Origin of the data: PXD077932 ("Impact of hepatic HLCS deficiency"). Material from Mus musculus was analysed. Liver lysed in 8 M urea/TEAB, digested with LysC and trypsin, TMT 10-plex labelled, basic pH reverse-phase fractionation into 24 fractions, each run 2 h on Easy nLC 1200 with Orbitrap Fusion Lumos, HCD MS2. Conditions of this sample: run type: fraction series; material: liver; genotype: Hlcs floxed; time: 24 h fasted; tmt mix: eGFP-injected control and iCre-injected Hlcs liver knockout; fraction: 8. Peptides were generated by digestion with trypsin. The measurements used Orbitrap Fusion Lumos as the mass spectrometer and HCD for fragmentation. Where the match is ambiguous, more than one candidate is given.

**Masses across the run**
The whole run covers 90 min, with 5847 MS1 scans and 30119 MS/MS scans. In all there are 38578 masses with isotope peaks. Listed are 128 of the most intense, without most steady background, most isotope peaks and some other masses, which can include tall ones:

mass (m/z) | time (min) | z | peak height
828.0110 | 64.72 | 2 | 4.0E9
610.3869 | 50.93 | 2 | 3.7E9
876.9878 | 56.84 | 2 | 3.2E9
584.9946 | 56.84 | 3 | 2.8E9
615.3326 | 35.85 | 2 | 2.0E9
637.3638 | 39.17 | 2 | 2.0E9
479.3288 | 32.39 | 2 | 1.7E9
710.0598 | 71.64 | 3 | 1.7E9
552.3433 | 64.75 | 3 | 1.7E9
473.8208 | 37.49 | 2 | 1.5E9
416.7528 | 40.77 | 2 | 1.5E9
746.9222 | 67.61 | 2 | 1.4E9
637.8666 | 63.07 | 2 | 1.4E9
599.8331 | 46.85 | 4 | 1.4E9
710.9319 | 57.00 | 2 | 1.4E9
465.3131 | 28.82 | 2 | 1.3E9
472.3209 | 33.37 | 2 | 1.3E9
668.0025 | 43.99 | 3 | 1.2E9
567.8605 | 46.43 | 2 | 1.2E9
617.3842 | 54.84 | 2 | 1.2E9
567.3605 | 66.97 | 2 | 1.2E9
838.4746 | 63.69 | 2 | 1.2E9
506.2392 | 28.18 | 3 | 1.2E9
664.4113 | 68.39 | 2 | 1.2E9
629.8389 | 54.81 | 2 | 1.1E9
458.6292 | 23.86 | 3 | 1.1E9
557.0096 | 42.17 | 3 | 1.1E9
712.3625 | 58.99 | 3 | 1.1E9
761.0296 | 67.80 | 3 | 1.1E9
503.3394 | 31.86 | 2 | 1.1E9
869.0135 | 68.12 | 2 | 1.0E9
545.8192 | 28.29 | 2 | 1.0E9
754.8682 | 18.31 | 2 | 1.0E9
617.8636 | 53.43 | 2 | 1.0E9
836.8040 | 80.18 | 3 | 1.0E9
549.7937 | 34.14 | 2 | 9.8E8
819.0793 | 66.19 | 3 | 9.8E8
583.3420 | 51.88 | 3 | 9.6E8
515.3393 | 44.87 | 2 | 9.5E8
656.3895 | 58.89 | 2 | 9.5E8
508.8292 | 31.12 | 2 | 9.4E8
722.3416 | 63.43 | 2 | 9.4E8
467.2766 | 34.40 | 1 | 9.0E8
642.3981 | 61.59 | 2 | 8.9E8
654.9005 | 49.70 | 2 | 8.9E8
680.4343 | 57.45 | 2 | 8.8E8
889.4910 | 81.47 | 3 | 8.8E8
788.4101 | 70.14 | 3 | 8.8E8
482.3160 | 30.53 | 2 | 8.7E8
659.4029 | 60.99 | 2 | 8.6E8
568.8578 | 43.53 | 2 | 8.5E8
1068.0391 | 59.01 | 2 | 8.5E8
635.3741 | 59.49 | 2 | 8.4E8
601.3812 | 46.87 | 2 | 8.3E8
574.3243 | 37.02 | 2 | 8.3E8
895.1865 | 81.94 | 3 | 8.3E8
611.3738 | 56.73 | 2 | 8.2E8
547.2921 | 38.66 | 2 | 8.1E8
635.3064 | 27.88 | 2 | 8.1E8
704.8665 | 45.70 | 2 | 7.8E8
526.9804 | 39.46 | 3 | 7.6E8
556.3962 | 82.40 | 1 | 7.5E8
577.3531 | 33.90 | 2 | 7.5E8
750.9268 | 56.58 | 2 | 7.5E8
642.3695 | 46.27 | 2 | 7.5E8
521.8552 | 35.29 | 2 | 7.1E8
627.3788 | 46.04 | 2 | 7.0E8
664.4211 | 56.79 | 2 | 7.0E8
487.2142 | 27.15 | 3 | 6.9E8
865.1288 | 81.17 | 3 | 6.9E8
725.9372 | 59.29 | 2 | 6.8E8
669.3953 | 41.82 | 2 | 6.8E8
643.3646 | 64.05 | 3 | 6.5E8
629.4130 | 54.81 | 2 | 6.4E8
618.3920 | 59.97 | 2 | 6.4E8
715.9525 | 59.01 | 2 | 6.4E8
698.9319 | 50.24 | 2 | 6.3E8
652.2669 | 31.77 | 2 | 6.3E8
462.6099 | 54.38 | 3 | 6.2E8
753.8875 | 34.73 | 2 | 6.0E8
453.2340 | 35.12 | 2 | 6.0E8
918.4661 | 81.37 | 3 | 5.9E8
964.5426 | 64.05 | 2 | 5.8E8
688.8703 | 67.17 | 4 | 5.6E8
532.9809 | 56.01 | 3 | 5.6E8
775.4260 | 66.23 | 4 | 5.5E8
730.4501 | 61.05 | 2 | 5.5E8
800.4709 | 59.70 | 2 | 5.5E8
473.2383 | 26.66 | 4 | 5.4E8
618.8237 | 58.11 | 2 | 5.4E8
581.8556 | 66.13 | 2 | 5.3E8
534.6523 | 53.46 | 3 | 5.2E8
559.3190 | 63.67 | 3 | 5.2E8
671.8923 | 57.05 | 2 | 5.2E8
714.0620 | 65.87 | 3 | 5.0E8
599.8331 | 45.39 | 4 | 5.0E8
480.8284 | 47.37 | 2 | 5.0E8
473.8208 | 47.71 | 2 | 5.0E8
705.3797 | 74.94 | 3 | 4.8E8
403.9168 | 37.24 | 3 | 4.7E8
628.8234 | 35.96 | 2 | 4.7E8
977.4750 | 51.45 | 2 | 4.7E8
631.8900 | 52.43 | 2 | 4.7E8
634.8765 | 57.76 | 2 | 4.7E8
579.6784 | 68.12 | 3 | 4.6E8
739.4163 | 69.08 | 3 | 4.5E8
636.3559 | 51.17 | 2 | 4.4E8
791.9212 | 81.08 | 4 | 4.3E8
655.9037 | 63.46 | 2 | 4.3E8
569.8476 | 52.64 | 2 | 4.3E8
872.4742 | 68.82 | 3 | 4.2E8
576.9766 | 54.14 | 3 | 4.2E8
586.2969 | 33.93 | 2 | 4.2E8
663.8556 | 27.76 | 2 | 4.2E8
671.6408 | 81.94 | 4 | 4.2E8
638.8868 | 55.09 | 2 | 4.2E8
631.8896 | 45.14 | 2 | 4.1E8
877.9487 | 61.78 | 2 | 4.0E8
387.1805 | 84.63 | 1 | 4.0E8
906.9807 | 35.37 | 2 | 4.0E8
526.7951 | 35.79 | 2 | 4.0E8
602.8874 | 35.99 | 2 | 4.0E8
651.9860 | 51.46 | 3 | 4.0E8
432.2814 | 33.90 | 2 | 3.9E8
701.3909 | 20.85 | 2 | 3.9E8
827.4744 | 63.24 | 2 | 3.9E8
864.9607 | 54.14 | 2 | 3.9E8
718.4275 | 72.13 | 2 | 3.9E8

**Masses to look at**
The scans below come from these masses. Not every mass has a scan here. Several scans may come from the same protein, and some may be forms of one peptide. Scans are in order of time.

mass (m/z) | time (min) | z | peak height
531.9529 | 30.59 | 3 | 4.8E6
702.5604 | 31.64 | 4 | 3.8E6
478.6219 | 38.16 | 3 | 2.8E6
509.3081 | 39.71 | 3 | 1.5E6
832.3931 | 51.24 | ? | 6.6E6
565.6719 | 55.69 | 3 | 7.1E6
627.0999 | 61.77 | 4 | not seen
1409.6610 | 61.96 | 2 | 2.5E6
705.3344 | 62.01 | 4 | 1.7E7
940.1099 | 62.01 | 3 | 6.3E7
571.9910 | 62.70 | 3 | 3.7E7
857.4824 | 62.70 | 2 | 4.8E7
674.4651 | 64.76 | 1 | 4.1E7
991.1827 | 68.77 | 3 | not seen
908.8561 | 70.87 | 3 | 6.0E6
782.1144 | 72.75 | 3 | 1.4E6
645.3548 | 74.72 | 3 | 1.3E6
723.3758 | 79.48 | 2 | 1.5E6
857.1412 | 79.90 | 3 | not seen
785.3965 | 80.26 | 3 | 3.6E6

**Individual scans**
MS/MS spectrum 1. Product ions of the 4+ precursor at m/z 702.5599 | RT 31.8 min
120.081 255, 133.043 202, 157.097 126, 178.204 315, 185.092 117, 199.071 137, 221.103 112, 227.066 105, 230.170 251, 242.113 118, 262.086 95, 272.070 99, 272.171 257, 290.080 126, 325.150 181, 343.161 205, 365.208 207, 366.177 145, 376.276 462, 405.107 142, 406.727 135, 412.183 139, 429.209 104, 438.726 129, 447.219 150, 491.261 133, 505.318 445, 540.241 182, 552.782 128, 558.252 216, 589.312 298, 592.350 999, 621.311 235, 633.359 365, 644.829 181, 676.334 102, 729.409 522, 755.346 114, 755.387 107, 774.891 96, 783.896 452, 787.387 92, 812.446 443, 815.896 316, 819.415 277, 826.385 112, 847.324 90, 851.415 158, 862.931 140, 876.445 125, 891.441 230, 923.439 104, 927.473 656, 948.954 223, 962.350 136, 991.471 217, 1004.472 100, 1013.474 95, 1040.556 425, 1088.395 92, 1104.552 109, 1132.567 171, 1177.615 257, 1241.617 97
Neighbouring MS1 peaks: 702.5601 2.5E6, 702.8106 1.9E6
Peptide: PSGTSQC(+57.02)EDGSAGGFQHLDM(+15.99)HSEK(+229.16), firm
Identified fragments:
376.276  y(1) +K(+229.16)
505.318  y(2) +E
592.350  y(3) +S
729.409  y(4) +H
365.208  y(4)²⁺
876.445  y(5) +M(+15.99)
438.726  y(5)²⁺
991.471  y(6) +D
1104.552  y(7) +L
552.782  y(7)²⁺
1241.617  y(8) +H
621.311  y(8)²⁺
787.387  y(11)²⁺ +GFQ
815.896  y(12)²⁺ +G
851.415  y(13)²⁺ +A
923.439  y(15)²⁺ +GS
185.092  b(2) +PS
242.113  b(3) +G
343.161  b(4) +T
558.252  b(6) +SQ
847.324  b(8) +C(+57.02)E
962.350  b(9) +D
812.446  y(5)-CH4SO
406.727  y(5)-CH4SO²⁺
927.473  y(6)-CH4SO
1040.556  y(7)-CH4SO
1177.615  y(8)-CH4SO
589.312  y(8)-CH4SO²⁺
676.334  y(9)-H2O²⁺
755.387  y(11)-CH4SO²⁺
783.896  y(12)-CH4SO²⁺
819.415  y(13)-CH4SO²⁺
891.441  y(15)-CH4SO²⁺
325.150  b(4)-H2O
412.183  b(5)-H2O
540.241  b(6)-H2O
1088.395  b(11)-H2O
157.097  a(2)
262.086  C(+57.02)E-CO internal
272.070  C(+57.02)E-H2O internal
290.080  C(+57.02)E internal
366.177  HLD internal
405.107  C(+57.02)ED internal
120.081  immonium F
133.043  immonium C(cam)
230.170  whole tag

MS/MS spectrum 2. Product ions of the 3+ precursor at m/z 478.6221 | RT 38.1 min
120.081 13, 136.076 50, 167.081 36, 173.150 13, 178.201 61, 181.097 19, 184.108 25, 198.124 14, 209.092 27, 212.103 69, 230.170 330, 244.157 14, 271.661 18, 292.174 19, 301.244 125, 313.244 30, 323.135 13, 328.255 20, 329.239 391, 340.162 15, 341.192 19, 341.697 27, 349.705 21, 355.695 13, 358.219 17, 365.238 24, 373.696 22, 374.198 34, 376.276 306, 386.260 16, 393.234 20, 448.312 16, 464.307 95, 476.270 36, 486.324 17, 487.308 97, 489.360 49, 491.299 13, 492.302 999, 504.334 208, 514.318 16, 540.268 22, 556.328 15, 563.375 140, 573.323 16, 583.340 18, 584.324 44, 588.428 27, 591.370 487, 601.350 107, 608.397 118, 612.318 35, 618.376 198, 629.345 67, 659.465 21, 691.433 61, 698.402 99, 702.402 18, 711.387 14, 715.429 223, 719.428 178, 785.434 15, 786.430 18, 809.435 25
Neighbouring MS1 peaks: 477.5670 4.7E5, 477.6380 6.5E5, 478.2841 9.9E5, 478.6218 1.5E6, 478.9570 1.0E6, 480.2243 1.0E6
Peptide: (+229.16)-VYVQPNQK(+229.16), firm
Identified fragments:
376.276  y(1) +K(+229.16)
504.334  y(2) +Q
618.376  y(3) +N
715.429  y(4) +P
358.219  y(4)²⁺
329.239  b(1) +(+229.16)-V
492.302  b(2) +Y
591.370  b(3) +V
719.428  b(4) +Q
486.324  y(2)-H2O
487.308  y(2)-NH3
244.157  y(2)-NH3²⁺
601.350  y(3)-NH3
698.402  y(4)-NH3
349.705  y(4)-NH3²⁺
702.402  b(4)-NH3
301.244  a(1)
464.307  a(2)
563.375  a(3)
691.433  a(4)
184.108  PN-CO internal
212.103  PN internal
340.162  QPN internal
136.076  immonium Y
230.170  whole tag

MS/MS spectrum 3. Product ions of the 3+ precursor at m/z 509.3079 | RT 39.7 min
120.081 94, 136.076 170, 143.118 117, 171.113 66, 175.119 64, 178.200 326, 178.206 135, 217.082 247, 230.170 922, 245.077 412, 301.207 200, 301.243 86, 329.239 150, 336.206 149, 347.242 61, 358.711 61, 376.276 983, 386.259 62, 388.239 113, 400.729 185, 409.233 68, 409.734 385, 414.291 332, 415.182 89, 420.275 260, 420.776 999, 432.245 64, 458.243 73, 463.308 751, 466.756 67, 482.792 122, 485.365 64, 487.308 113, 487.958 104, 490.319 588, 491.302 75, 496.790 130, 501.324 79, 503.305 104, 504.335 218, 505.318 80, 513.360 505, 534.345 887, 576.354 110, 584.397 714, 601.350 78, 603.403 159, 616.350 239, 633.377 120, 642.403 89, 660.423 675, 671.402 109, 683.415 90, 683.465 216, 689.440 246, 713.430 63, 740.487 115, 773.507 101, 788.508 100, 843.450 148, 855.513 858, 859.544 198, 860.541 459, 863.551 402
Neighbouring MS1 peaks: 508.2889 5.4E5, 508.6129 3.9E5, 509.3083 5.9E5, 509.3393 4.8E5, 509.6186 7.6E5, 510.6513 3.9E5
Peptide: (+229.16)-ALVAVGDHASK(+229.16), firm
Identified fragments:
376.276  y(1) +K(+229.16)
463.308  y(2) +S
534.345  y(3) +A
671.402  y(4) +H
336.206  y(4)²⁺
843.450  y(6) +GD
301.207  b(1) +(+229.16)-A
414.291  b(2) +L
513.360  b(3) +V
584.397  b(4) +A
683.465  b(5) +V
740.487  b(6) +G
855.513  b(7) +D
496.790  b(8)²⁺ +H
485.365  a(3)
503.305  parent-H2O³⁺
230.170  whole tag

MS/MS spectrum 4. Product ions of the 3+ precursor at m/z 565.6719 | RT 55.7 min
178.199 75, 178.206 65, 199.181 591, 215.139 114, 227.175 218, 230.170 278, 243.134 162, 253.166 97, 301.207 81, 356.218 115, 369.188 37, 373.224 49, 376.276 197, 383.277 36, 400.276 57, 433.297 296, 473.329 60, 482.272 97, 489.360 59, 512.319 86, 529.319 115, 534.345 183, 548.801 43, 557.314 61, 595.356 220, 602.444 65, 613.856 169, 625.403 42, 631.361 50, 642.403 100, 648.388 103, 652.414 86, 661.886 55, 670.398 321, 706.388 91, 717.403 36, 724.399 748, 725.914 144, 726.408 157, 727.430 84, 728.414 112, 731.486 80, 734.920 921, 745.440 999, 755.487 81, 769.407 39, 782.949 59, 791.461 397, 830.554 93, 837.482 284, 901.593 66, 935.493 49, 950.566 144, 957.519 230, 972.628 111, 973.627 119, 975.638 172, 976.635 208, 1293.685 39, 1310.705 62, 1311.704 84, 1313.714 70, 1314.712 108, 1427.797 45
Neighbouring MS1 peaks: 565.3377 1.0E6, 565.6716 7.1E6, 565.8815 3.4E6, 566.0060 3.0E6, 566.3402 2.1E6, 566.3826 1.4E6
Peptide: ILELLRPDPNTGK(+229.16), firm
Identified fragments:
376.276  y(1) +K(+229.16)
433.297  y(2) +G
534.345  y(3) +T
648.388  y(4) +N
745.440  y(5) +P
373.224  y(5)²⁺
957.519  y(7) +PD
557.314  y(8)²⁺ +R
613.856  y(9)²⁺ +L
670.398  y(10)²⁺ +L
734.920  y(11)²⁺ +E
791.461  y(12)²⁺ +L
227.175  b(2) +IL
356.218  b(3) +E
950.566  b(8)
631.361  y(4)-NH3
727.430  y(5)-H2O
728.414  y(5)-NH3
548.801  y(8)-NH3²⁺
661.886  y(10)-NH3²⁺
725.914  y(11)-H2O²⁺
726.408  y(11)-NH3²⁺
782.949  y(12)-NH3²⁺
199.181  a(2)
215.139  LE-CO internal
243.134  LE internal
369.188  RPD internal
383.277  LLR internal
482.272  LRPD internal
512.319  ELLR internal
230.170  whole tag

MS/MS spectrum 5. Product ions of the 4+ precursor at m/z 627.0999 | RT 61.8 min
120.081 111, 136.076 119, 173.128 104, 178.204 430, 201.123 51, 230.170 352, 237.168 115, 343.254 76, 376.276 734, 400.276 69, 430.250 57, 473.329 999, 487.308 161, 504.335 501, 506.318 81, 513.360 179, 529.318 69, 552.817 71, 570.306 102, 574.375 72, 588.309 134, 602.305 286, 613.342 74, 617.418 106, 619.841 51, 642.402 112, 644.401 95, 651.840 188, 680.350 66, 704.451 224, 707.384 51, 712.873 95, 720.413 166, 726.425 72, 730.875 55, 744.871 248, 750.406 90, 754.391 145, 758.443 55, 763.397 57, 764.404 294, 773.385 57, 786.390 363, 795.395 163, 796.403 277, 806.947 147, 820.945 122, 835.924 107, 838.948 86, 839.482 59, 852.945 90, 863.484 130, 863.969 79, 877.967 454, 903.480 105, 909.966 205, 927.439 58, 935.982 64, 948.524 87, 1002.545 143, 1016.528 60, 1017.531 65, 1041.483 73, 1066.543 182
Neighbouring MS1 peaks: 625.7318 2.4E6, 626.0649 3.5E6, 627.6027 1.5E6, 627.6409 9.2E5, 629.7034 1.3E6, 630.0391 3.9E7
Peptide: (+229.16)-AEVIM(+15.99)NYHVGETVLSLQK(+229.16), firm
Identified fragments:
376.276  y(1) +K(+229.16)
504.335  y(2) +Q
617.418  y(3) +L
704.451  y(4) +S
430.250  b(2) +(+229.16)-AE
529.318  b(3) +V
642.402  b(4) +I
903.480  b(6) +M(+15.99)N
1066.543  b(7) +Y
602.305  b(8)²⁺ +H
651.840  b(9)²⁺ +V
680.350  b(10)²⁺ +G
744.871  b(11)²⁺ +E
795.395  b(12)²⁺ +T
487.308  y(2)-NH3
839.482  b(6)-CH4SO
1002.545  b(7)-CH4SO
786.390  b(12)-H2O²⁺
835.924  b(13)-H2O²⁺
935.982  b(15)-H2O²⁺
136.076  immonium Y
230.170  whole tag

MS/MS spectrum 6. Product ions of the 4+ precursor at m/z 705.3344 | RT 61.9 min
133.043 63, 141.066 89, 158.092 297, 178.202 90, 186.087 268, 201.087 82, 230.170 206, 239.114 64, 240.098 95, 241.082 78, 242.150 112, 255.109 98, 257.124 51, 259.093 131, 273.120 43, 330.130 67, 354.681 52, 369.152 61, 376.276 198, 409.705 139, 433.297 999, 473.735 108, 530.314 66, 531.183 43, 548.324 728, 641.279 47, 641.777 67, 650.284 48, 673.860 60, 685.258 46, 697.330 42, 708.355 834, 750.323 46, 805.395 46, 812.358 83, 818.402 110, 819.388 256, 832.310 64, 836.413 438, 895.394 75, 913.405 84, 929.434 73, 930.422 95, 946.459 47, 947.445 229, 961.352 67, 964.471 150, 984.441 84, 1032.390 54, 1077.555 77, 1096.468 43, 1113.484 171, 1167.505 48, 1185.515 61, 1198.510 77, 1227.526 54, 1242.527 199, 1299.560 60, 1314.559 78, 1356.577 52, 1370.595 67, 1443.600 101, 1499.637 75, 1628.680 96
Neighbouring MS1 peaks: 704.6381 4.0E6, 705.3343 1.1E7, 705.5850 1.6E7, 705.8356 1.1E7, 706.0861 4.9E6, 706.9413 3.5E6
Peptide: NASNPLAHYDDTAEEILQQC(+57.02)DGK(+229.16), firm
Identified fragments:
376.276  y(1) +K(+229.16)
433.297  y(2) +G
548.324  y(3) +D
708.355  y(4) +C(+57.02)
354.681  y(4)²⁺
836.413  y(5) +Q
964.471  y(6) +Q
1077.555  y(7) +L
186.087  b(2) +NA
273.120  b(3) +S
805.395  b(8)
1198.510  b(11) +YDD
1299.560  b(12) +T
650.284  b(12)²⁺
1370.595  b(13) +A
1499.637  b(14) +E
750.323  b(14)²⁺
1628.680  b(15) +E
530.314  y(3)-H2O
818.402  y(5)-H2O
819.388  y(5)-NH3
409.705  y(5)-H2O²⁺
946.459  y(6)-H2O
947.445  y(6)-NH3
473.735  y(6)-H2O²⁺
255.109  b(3)-H2O
369.152  b(4)-H2O
641.279  b(12)-H2O²⁺
158.092  a(2)
201.087  AE internal
241.082  EE-H2O internal
242.150  LQ internal
257.124  QQ internal
259.093  EE internal
330.130  AEE internal
531.183  HYDD internal
697.330  PLAHYD internal
133.043  immonium C(cam)
230.170  whole tag
641.777  b(12)-H2O²⁺ M+1

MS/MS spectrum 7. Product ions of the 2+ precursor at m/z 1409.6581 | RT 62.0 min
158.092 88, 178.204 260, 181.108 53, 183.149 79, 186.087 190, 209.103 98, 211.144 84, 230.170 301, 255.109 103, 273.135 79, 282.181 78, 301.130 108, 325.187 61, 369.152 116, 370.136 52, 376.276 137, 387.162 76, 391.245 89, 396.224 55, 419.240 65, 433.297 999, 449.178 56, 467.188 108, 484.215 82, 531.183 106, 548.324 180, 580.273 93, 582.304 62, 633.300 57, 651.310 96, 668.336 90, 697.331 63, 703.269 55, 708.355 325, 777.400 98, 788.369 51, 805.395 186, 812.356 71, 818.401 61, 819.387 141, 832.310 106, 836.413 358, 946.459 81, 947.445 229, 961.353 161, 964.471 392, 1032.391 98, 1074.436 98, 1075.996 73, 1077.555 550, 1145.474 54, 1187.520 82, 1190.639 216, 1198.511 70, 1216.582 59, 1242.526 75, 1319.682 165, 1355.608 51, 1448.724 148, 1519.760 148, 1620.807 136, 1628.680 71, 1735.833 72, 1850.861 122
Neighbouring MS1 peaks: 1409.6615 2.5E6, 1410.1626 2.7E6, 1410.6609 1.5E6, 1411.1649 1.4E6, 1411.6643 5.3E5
The same neutral mass as scan 6, at another charge and at about the same time. Shared peaks include scan 6's b(15), y(1), y(2), y(3), y(4), y(5), y(6) and y(7).
Peptide: NASNPLAHYDDTAEEILQQC(+57.02)DGK(+229.16), firm
Identified fragments:
376.276  y(1) +K(+229.16)
433.297  y(2) +G
548.324  y(3) +D
708.355  y(4) +C(+57.02)
836.413  y(5) +Q
964.471  y(6) +Q
1077.555  y(7) +L
1190.639  y(8) +I
1319.682  y(9) +E
1448.724  y(10) +E
1519.760  y(11) +A
1620.807  y(12) +T
1735.833  y(13) +D
1850.861  y(14) +D
1075.996  y(16)²⁺ +HY
1216.582  y(19)²⁺ +PLA
186.087  b(2) +NA
387.162  b(4) +SN
484.215  b(5) +P
668.336  b(7) +LA
805.395  b(8) +H
1198.511  b(11) +YDD
1628.680  b(15)
818.401  y(5)-H2O
819.387  y(5)-NH3
946.459  y(6)-H2O
947.445  y(6)-NH3
255.109  b(3)-H2O
369.152  b(4)-H2O
370.136  b(4)-NH3
467.188  b(5)-NH3
580.273  b(6)-NH3
651.310  b(7)-NH3
788.369  b(8)-NH3
158.092  a(2)
777.400  a(8)
181.108  AH-CO internal
183.149  PL-CO internal
209.103  AH internal
211.144  PL internal
273.135  HY-CO internal
282.181  PLA internal
301.130  HY internal
325.187  NPL internal
396.224  NPLA internal
419.240  PLAH internal
531.183  HYDD internal
582.304  PLAHY internal
697.331  PLAHYD internal
230.170  whole tag

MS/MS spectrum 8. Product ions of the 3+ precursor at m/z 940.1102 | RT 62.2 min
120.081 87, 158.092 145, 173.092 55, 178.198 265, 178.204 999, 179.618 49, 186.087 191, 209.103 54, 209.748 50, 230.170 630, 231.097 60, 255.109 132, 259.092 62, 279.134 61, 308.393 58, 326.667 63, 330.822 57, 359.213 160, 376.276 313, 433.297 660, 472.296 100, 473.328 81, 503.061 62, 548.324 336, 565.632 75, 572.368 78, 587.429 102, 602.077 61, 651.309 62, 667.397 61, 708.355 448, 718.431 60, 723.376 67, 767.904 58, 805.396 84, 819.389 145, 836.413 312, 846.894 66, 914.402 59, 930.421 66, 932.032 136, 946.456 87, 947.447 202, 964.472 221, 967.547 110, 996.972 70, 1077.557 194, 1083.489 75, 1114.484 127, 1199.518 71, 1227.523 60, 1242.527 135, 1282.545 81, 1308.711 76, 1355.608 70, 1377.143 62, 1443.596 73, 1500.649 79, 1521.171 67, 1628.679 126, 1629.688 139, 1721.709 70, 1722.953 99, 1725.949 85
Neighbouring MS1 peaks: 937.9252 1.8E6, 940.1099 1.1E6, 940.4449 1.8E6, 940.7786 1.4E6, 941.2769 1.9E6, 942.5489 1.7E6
The same neutral mass as scan 6, in a different charge state and at about the same time. Recurring here: that scan's b(15), y(1), y(2), y(3), y(4), y(5), y(6) and y(7).
Peptide: NASNPLAHYDDTAEEILQQC(+57.02)DGK(+229.16), firm
Identified fragments:
376.276  y(1) +K(+229.16)
433.297  y(2) +G
548.324  y(3) +D
708.355  y(4) +C(+57.02)
836.413  y(5) +Q
964.472  y(6) +Q
1077.557  y(7) +L
186.087  b(2) +NA
805.396  b(8)
1083.489  b(10) +YD
1628.679  b(15)
819.389  y(5)-NH3
946.456  y(6)-H2O
947.447  y(6)-NH3
255.109  b(3)-H2O
651.309  b(7)-NH3
1282.545  b(12)-NH3
158.092  a(2)
173.092  TA internal
209.103  AH internal
231.097  EE-CO internal
259.092  EE internal
230.170  whole tag
1629.688  b(15) M+1

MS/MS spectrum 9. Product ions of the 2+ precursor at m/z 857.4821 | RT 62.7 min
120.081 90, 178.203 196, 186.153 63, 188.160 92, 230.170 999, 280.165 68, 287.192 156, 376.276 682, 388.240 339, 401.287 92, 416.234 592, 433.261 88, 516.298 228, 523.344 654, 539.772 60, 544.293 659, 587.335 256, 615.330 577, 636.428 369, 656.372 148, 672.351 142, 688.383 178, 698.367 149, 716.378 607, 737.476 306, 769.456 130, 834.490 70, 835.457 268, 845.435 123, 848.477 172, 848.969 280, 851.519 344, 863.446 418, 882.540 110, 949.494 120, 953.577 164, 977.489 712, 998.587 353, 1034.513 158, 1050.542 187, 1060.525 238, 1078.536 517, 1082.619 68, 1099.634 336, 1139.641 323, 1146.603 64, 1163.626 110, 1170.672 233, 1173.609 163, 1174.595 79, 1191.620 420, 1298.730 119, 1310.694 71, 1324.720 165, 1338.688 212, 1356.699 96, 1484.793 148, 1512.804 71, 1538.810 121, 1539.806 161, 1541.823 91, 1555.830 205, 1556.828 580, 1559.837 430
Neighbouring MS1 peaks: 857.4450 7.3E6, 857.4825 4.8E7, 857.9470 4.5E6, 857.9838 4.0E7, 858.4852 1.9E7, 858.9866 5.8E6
Peptide: (+229.16)-GEQATFNTLFK(+229.16), firm
Identified fragments:
376.276  y(1) +K(+229.16)
523.344  y(2) +F
636.428  y(3) +L
737.476  y(4) +T
851.519  y(5) +N
998.587  y(6) +F
1099.634  y(7) +T
1170.672  y(8) +A
1298.730  y(9) +Q
287.192  b(1) +(+229.16)-G
416.234  b(2) +E
544.293  b(3) +Q
615.330  b(4) +A
716.378  b(5) +T
863.446  b(6) +F
977.489  b(7) +N
1078.536  b(8) +T
1191.620  b(9) +L
1338.688  b(10) +F
834.490  y(5)-NH3
698.367  b(5)-H2O
845.435  b(6)-H2O
1060.525  b(8)-H2O
1173.609  b(9)-H2O
1174.595  b(9)-NH3
388.240  a(2)
516.298  a(3)
587.335  a(4)
688.383  a(5)
949.494  a(7)
1050.542  a(8)
1163.626  a(9)
1310.694  a(10)
848.477  parent-H2O²⁺
848.969  parent-NH3²⁺
120.081  immonium F
230.170  whole tag

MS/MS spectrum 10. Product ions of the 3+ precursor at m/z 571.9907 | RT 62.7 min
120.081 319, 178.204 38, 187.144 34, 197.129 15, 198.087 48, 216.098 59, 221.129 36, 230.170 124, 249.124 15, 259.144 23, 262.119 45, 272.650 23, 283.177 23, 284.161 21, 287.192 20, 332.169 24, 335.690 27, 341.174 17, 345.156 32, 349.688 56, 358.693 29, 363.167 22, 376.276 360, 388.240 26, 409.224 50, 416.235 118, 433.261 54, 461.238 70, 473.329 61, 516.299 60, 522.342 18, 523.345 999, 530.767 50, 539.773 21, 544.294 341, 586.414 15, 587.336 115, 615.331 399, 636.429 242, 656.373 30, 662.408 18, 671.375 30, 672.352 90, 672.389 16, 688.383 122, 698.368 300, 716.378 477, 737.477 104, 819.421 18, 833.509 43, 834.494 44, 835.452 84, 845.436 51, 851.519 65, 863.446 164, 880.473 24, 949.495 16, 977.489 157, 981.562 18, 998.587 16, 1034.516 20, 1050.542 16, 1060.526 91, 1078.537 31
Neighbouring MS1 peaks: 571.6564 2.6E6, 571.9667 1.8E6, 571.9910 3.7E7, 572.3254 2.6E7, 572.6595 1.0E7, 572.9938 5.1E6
Same neutral mass as scan 9, in a different charge state and at about the same time. Shared peaks include scan 9's b(7), b(8), y(1), y(2), y(3), y(4), y(5) and y(6).
Peptide: (+229.16)-GEQATFNTLFK(+229.16), firm
Identified fragments:
376.276  y(1) +K(+229.16)
523.345  y(2) +F
636.429  y(3) +L
737.477  y(4) +T
851.519  y(5) +N
998.587  y(6) +F
287.192  b(1) +(+229.16)-G
416.235  b(2) +E
544.294  b(3) +Q
615.331  b(4) +A
716.378  b(5) +T
863.446  b(6) +F
977.489  b(7) +N
1078.537  b(8) +T
833.509  y(5)-H2O
834.494  y(5)-NH3
981.562  y(6)-NH3
698.368  b(5)-H2O
845.436  b(6)-H2O
1060.526  b(8)-H2O
388.240  a(2)
516.299  a(3)
587.336  a(4)
688.383  a(5)
835.452  a(6)
949.495  a(7)
1050.542  a(8)
198.087  NT-H2O internal
216.098  NT internal
221.129  TF-CO internal
249.124  TF internal
262.119  FN internal
345.156  TFN-H2O internal
363.167  TFN internal
120.081  immonium F
230.170  whole tag

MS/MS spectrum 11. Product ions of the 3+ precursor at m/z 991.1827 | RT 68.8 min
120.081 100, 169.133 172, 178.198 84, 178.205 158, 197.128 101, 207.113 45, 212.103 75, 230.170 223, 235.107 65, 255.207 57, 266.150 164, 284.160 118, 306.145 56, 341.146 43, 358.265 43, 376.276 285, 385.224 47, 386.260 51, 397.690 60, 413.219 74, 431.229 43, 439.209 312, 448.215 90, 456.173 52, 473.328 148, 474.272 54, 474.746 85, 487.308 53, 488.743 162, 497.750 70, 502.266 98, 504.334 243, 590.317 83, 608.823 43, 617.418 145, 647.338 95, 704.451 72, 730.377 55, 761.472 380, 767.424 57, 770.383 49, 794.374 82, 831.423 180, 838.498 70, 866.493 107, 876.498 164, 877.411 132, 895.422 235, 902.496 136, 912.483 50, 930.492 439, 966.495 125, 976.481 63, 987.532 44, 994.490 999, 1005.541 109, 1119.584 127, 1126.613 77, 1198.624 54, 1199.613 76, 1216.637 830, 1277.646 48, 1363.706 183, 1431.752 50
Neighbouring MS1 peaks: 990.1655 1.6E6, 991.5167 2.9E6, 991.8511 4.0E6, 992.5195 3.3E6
Peptide: (+229.16)-GVGM(+15.99)GM(+15.99)TVPVSFALFPNEDGSLQK(+229.16), firm
Identified fragments:
376.276  y(1) +K(+229.16)
504.334  y(2) +Q
617.418  y(3) +L
704.451  y(4) +S
761.472  y(5) +G
876.498  y(6) +D
1005.541  y(7) +E
1119.584  y(8) +N
1216.637  y(9) +P
608.823  y(9)²⁺
1363.706  y(10) +F
386.260  b(2) +(+229.16)-GV
590.317  b(4) +GM(+15.99)
647.338  b(5) +G
794.374  b(6) +M(+15.99)
895.422  b(7) +T
994.490  b(8) +V
1277.646  b(11) +PVS
487.308  y(2)-NH3
987.532  y(7)-H2O
1198.624  y(9)-H2O
1199.613  y(9)-NH3
730.377  b(6)-CH4SO
831.423  b(7)-CH4SO
877.411  b(7)-H2O
930.492  b(8)-CH4SO
976.481  b(8)-H2O
1126.613  b(10)-CH4SO
1431.752  b(13)-CH4SO
358.265  a(2)
966.495  a(8)
169.133  VP-CO internal
197.128  VP internal
207.113  SF-CO internal
212.103  PN internal
235.107  SF internal
266.150  PVS-H2O internal
284.160  PVS internal
306.145  SFA internal
341.146  PNE internal
431.229  PVSF internal
456.173  PNED internal
502.266  PVSFA internal
120.081  immonium F
230.170  whole tag

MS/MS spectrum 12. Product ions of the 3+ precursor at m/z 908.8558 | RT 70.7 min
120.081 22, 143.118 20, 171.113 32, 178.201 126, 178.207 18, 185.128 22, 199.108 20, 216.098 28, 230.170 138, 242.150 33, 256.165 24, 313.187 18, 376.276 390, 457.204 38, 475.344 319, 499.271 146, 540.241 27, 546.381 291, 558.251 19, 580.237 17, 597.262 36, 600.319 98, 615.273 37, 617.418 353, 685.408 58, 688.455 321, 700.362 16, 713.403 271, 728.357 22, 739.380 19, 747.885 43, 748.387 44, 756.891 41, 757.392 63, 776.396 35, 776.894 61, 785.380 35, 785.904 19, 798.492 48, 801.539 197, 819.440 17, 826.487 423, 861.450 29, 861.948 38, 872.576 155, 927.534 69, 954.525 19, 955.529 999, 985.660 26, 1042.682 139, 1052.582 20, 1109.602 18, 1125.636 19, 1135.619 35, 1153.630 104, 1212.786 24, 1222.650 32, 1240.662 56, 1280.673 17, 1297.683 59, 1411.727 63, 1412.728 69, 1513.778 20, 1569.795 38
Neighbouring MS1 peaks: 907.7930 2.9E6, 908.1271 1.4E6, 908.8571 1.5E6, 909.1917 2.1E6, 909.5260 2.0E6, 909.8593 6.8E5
Peptide: (+229.16)-PGDTIIEPTSGNTGIGLALAAAVK(+229.16), firm
Identified fragments:
376.276  y(1) +K(+229.16)
475.344  y(2) +V
546.381  y(3) +A
617.418  y(4) +A
688.455  y(5) +A
801.539  y(6) +L
872.576  y(7) +A
985.660  y(8) +L
1042.682  y(9) +G
1212.786  y(11) +GI
499.271  b(3) +(+229.16)-PGD
600.319  b(4) +T
713.403  b(5) +I
826.487  b(6) +I
955.529  b(7) +E
1052.582  b(8) +P
1153.630  b(9) +T
1240.662  b(10) +S
1297.683  b(11) +G
1411.727  b(12) +N
1569.795  b(14) +TG
1135.619  b(9)-H2O
1222.650  b(10)-H2O
685.408  a(5)
798.492  a(6)
927.534  a(7)
1125.636  a(9)
143.118  GI-CO internal
171.113  GI internal
185.128  LA internal
199.108  PT internal
216.098  NT internal
242.150  GLA internal
256.165  ALA internal
313.187  AAAV internal
457.204  PTSGN internal
558.251  PTSGNT internal
230.170  whole tag
1412.728  b(12) M+1

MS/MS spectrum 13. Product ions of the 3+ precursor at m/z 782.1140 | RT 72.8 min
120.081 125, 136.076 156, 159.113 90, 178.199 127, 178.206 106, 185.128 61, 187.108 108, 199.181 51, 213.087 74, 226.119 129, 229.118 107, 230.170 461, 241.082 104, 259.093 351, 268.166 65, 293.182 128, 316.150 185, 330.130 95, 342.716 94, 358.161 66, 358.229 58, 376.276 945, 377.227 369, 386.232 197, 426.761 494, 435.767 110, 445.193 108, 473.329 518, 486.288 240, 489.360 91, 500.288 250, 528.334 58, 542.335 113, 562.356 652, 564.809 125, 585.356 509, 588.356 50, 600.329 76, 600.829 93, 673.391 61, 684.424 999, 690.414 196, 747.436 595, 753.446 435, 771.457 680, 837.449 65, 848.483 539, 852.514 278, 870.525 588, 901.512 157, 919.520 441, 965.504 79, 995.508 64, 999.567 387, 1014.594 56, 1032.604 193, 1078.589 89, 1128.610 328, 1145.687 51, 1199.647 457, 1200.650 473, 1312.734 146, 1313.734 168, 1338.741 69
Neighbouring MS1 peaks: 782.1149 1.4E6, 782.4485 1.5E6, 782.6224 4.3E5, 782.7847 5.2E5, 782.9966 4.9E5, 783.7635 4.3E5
Peptide: (+229.16)-QQVVSVEEALLATGQWK(+229.16), firm
Identified fragments:
376.276  y(1) +K(+229.16)
562.356  y(2) +W
690.414  y(3) +Q
747.436  y(4) +G
848.483  y(5) +T
919.520  y(6) +A
1032.604  y(7) +L
1145.687  y(8) +L
673.391  y(10)²⁺ +EA
358.229  b(1) +(+229.16)-Q
486.288  b(2) +Q
585.356  b(3) +V
684.424  b(4) +V
771.457  b(5) +S
870.525  b(6) +V
999.567  b(7) +E
1128.610  b(8) +E
1199.647  b(9) +A
1312.734  b(10) +L
901.512  y(6)-H2O
1014.594  y(7)-H2O
753.446  b(5)-H2O
852.514  b(6)-H2O
159.113  VS-CO internal
185.128  AL internal
187.108  VS internal
229.118  VE internal
241.082  EE-H2O internal
259.093  EE internal
316.150  SVE internal
330.130  EEA internal
358.161  VEE internal
445.193  SVEE internal
230.170  whole tag
1200.650  b(9) M+1
1313.734  b(10) M+1

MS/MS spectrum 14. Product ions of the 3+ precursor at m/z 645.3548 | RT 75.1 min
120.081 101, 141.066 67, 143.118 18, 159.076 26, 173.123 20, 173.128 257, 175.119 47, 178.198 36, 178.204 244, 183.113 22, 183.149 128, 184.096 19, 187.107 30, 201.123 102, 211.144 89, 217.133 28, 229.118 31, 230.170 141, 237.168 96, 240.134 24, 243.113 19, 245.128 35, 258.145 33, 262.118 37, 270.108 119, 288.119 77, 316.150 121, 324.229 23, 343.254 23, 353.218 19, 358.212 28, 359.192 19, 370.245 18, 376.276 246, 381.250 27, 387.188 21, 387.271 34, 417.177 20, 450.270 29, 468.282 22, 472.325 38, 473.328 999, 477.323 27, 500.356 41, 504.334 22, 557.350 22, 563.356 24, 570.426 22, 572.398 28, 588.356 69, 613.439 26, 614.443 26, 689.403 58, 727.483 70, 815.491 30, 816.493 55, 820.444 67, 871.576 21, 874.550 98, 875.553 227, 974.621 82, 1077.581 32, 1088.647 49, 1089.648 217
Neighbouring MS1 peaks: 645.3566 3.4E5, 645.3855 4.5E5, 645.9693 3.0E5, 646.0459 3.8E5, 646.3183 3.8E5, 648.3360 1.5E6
Peptide: GTEVFPILGSLMTDPK(+229.16), firm
Identified fragments:
376.276  y(1) +K(+229.16)
473.328  y(2) +P
237.168  y(2)²⁺
588.356  y(3) +D
689.403  y(4) +T
820.444  y(5) +M
1077.581  y(8) +GSL
159.076  b(2) +GT
288.119  b(3) +E
387.188  b(4) +V
141.066  b(2)-H2O
270.108  b(3)-H2O
359.192  a(4)
173.128  SL-CO internal
183.113  SL-H2O internal
183.149  PI-CO internal
201.123  SL internal
211.144  PI internal
217.133  FP-CO internal
229.118  EV internal
240.134  LGS-H2O internal
245.128  FP internal
258.145  LGS internal
324.229  PIL internal
358.212  FPI internal
381.250  PILG internal
468.282  PILGS internal
120.081  immonium F
230.170  whole tag

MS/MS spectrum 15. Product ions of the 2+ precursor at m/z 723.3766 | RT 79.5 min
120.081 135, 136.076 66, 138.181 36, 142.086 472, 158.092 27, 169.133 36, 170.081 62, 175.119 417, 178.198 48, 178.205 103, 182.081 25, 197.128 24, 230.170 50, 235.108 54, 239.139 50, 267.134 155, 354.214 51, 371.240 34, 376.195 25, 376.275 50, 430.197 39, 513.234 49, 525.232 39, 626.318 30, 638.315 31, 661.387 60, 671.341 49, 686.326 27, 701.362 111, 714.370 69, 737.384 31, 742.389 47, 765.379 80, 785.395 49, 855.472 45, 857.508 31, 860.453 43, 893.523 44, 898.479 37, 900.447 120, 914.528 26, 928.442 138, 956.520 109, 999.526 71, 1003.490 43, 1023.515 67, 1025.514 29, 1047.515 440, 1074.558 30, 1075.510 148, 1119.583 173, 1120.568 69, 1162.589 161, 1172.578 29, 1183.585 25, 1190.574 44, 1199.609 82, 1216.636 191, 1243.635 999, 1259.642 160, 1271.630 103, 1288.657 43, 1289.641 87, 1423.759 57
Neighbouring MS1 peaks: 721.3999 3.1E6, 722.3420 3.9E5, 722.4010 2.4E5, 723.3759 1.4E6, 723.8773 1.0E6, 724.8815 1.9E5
Peptide: unknown

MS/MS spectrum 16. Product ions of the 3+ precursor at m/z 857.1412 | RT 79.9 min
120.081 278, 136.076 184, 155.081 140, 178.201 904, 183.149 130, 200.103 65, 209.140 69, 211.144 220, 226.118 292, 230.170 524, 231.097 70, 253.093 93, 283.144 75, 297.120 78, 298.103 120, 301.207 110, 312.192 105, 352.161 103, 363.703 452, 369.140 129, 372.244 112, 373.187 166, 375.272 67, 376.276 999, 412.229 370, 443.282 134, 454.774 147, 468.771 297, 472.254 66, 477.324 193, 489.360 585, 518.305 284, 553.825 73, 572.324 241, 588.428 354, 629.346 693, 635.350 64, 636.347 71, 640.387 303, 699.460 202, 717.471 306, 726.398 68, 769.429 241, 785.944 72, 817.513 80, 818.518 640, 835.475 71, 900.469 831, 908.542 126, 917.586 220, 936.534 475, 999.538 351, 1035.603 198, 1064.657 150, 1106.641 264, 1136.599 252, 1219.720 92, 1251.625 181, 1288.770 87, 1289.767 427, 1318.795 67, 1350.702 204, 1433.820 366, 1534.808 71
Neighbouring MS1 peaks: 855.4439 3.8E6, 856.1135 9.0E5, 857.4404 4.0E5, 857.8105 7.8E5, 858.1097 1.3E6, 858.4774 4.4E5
Peptide: (+229.16)-AAAEGPPIVALVDHVMEYTK(+229.16), firm
Identified fragments:
376.276  y(1) +K(+229.16)
477.324  y(2) +T
640.387  y(3) +Y
769.429  y(4) +E
900.469  y(5) +M
999.538  y(6) +V
1136.599  y(7) +H
1251.625  y(8) +D
1350.702  y(9) +V
1534.808  y(11) +AL
301.207  b(1) +(+229.16)-A
372.244  b(2) +A
443.282  b(3) +A
572.324  b(4) +E
629.346  b(5) +G
726.398  b(6) +P
936.534  b(8) +PI
1035.603  b(9) +V
1106.641  b(10) +A
1219.720  b(11) +L
1318.795  b(12) +V
1433.820  b(13) +D
785.944  b(14)²⁺ +H
835.475  b(15)²⁺ +V
908.542  a(8)
155.081  GP internal
183.149  PI-CO internal
211.144  PI internal
253.093  DH internal
352.161  VDH internal
136.076  immonium Y
230.170  whole tag

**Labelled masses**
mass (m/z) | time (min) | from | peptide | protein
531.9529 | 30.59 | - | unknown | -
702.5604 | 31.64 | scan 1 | PSGTSQC(+57.02)EDGSAGGFQHLDM(+15.99)HSEK(+229.16) | Cbs
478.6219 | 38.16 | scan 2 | (+229.16)-VYVQPNQK(+229.16) | Enpep
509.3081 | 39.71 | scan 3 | (+229.16)-ALVAVGDHASK(+229.16) | Dars1
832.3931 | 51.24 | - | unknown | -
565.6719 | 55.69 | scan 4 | ILELLRPDPNTGK(+229.16) | Sf3b3
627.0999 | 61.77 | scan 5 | (+229.16)-AEVIM(+15.99)NYHVGETVLSLQK(+229.16) | Sf3b3
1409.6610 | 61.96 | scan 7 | NASNPLAHYDDTAEEILQQC(+57.02)DGK(+229.16) | Cbs
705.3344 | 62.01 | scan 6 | NASNPLAHYDDTAEEILQQC(+57.02)DGK(+229.16) | Cbs
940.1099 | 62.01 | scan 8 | NASNPLAHYDDTAEEILQQC(+57.02)DGK(+229.16) | Cbs
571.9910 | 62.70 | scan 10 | (+229.16)-GEQATFNTLFK(+229.16) | Cyp2a12
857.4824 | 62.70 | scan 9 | (+229.16)-GEQATFNTLFK(+229.16) | Cyp2a12
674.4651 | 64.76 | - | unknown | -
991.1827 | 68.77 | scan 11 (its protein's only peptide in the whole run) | (+229.16)-GVGM(+15.99)GM(+15.99)TVPVSFALFPNEDGSLQK(+229.16) | Hebp1 (rests on one peptide)
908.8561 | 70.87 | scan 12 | (+229.16)-PGDTIIEPTSGNTGIGLALAAAVK(+229.16) | Cbs
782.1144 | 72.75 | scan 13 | (+229.16)-QQVVSVEEALLATGQWK(+229.16) | Thbs1
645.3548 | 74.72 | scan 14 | GTEVFPILGSLMTDPK(+229.16) | Cyp2a12
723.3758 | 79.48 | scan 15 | unknown | -
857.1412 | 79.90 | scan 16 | (+229.16)-AAAEGPPIVALVDHVMEYTK(+229.16) | Crat
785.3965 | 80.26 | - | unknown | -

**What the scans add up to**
- Scans 1, 6, 7, 8 and 12: 3 peptides of Cystathionine beta-synthase (Cbs, Q91WT9). These scans cover residues 2-25, 135-158 and 222-244 of its 561 residues.
- Scans 4 and 5: 2 peptides of Splicing factor 3B subunit 3 (Sf3b3, Q921M3). These scans cover residues 37-49 and 1089-1106 of its 1217 residues.
- Scans 9, 10 and 14: 2 peptides of Cytochrome P450 2A12 (Cyp2a12, P56593). These scans cover residues 101-111 and 386-401 of its 492 residues.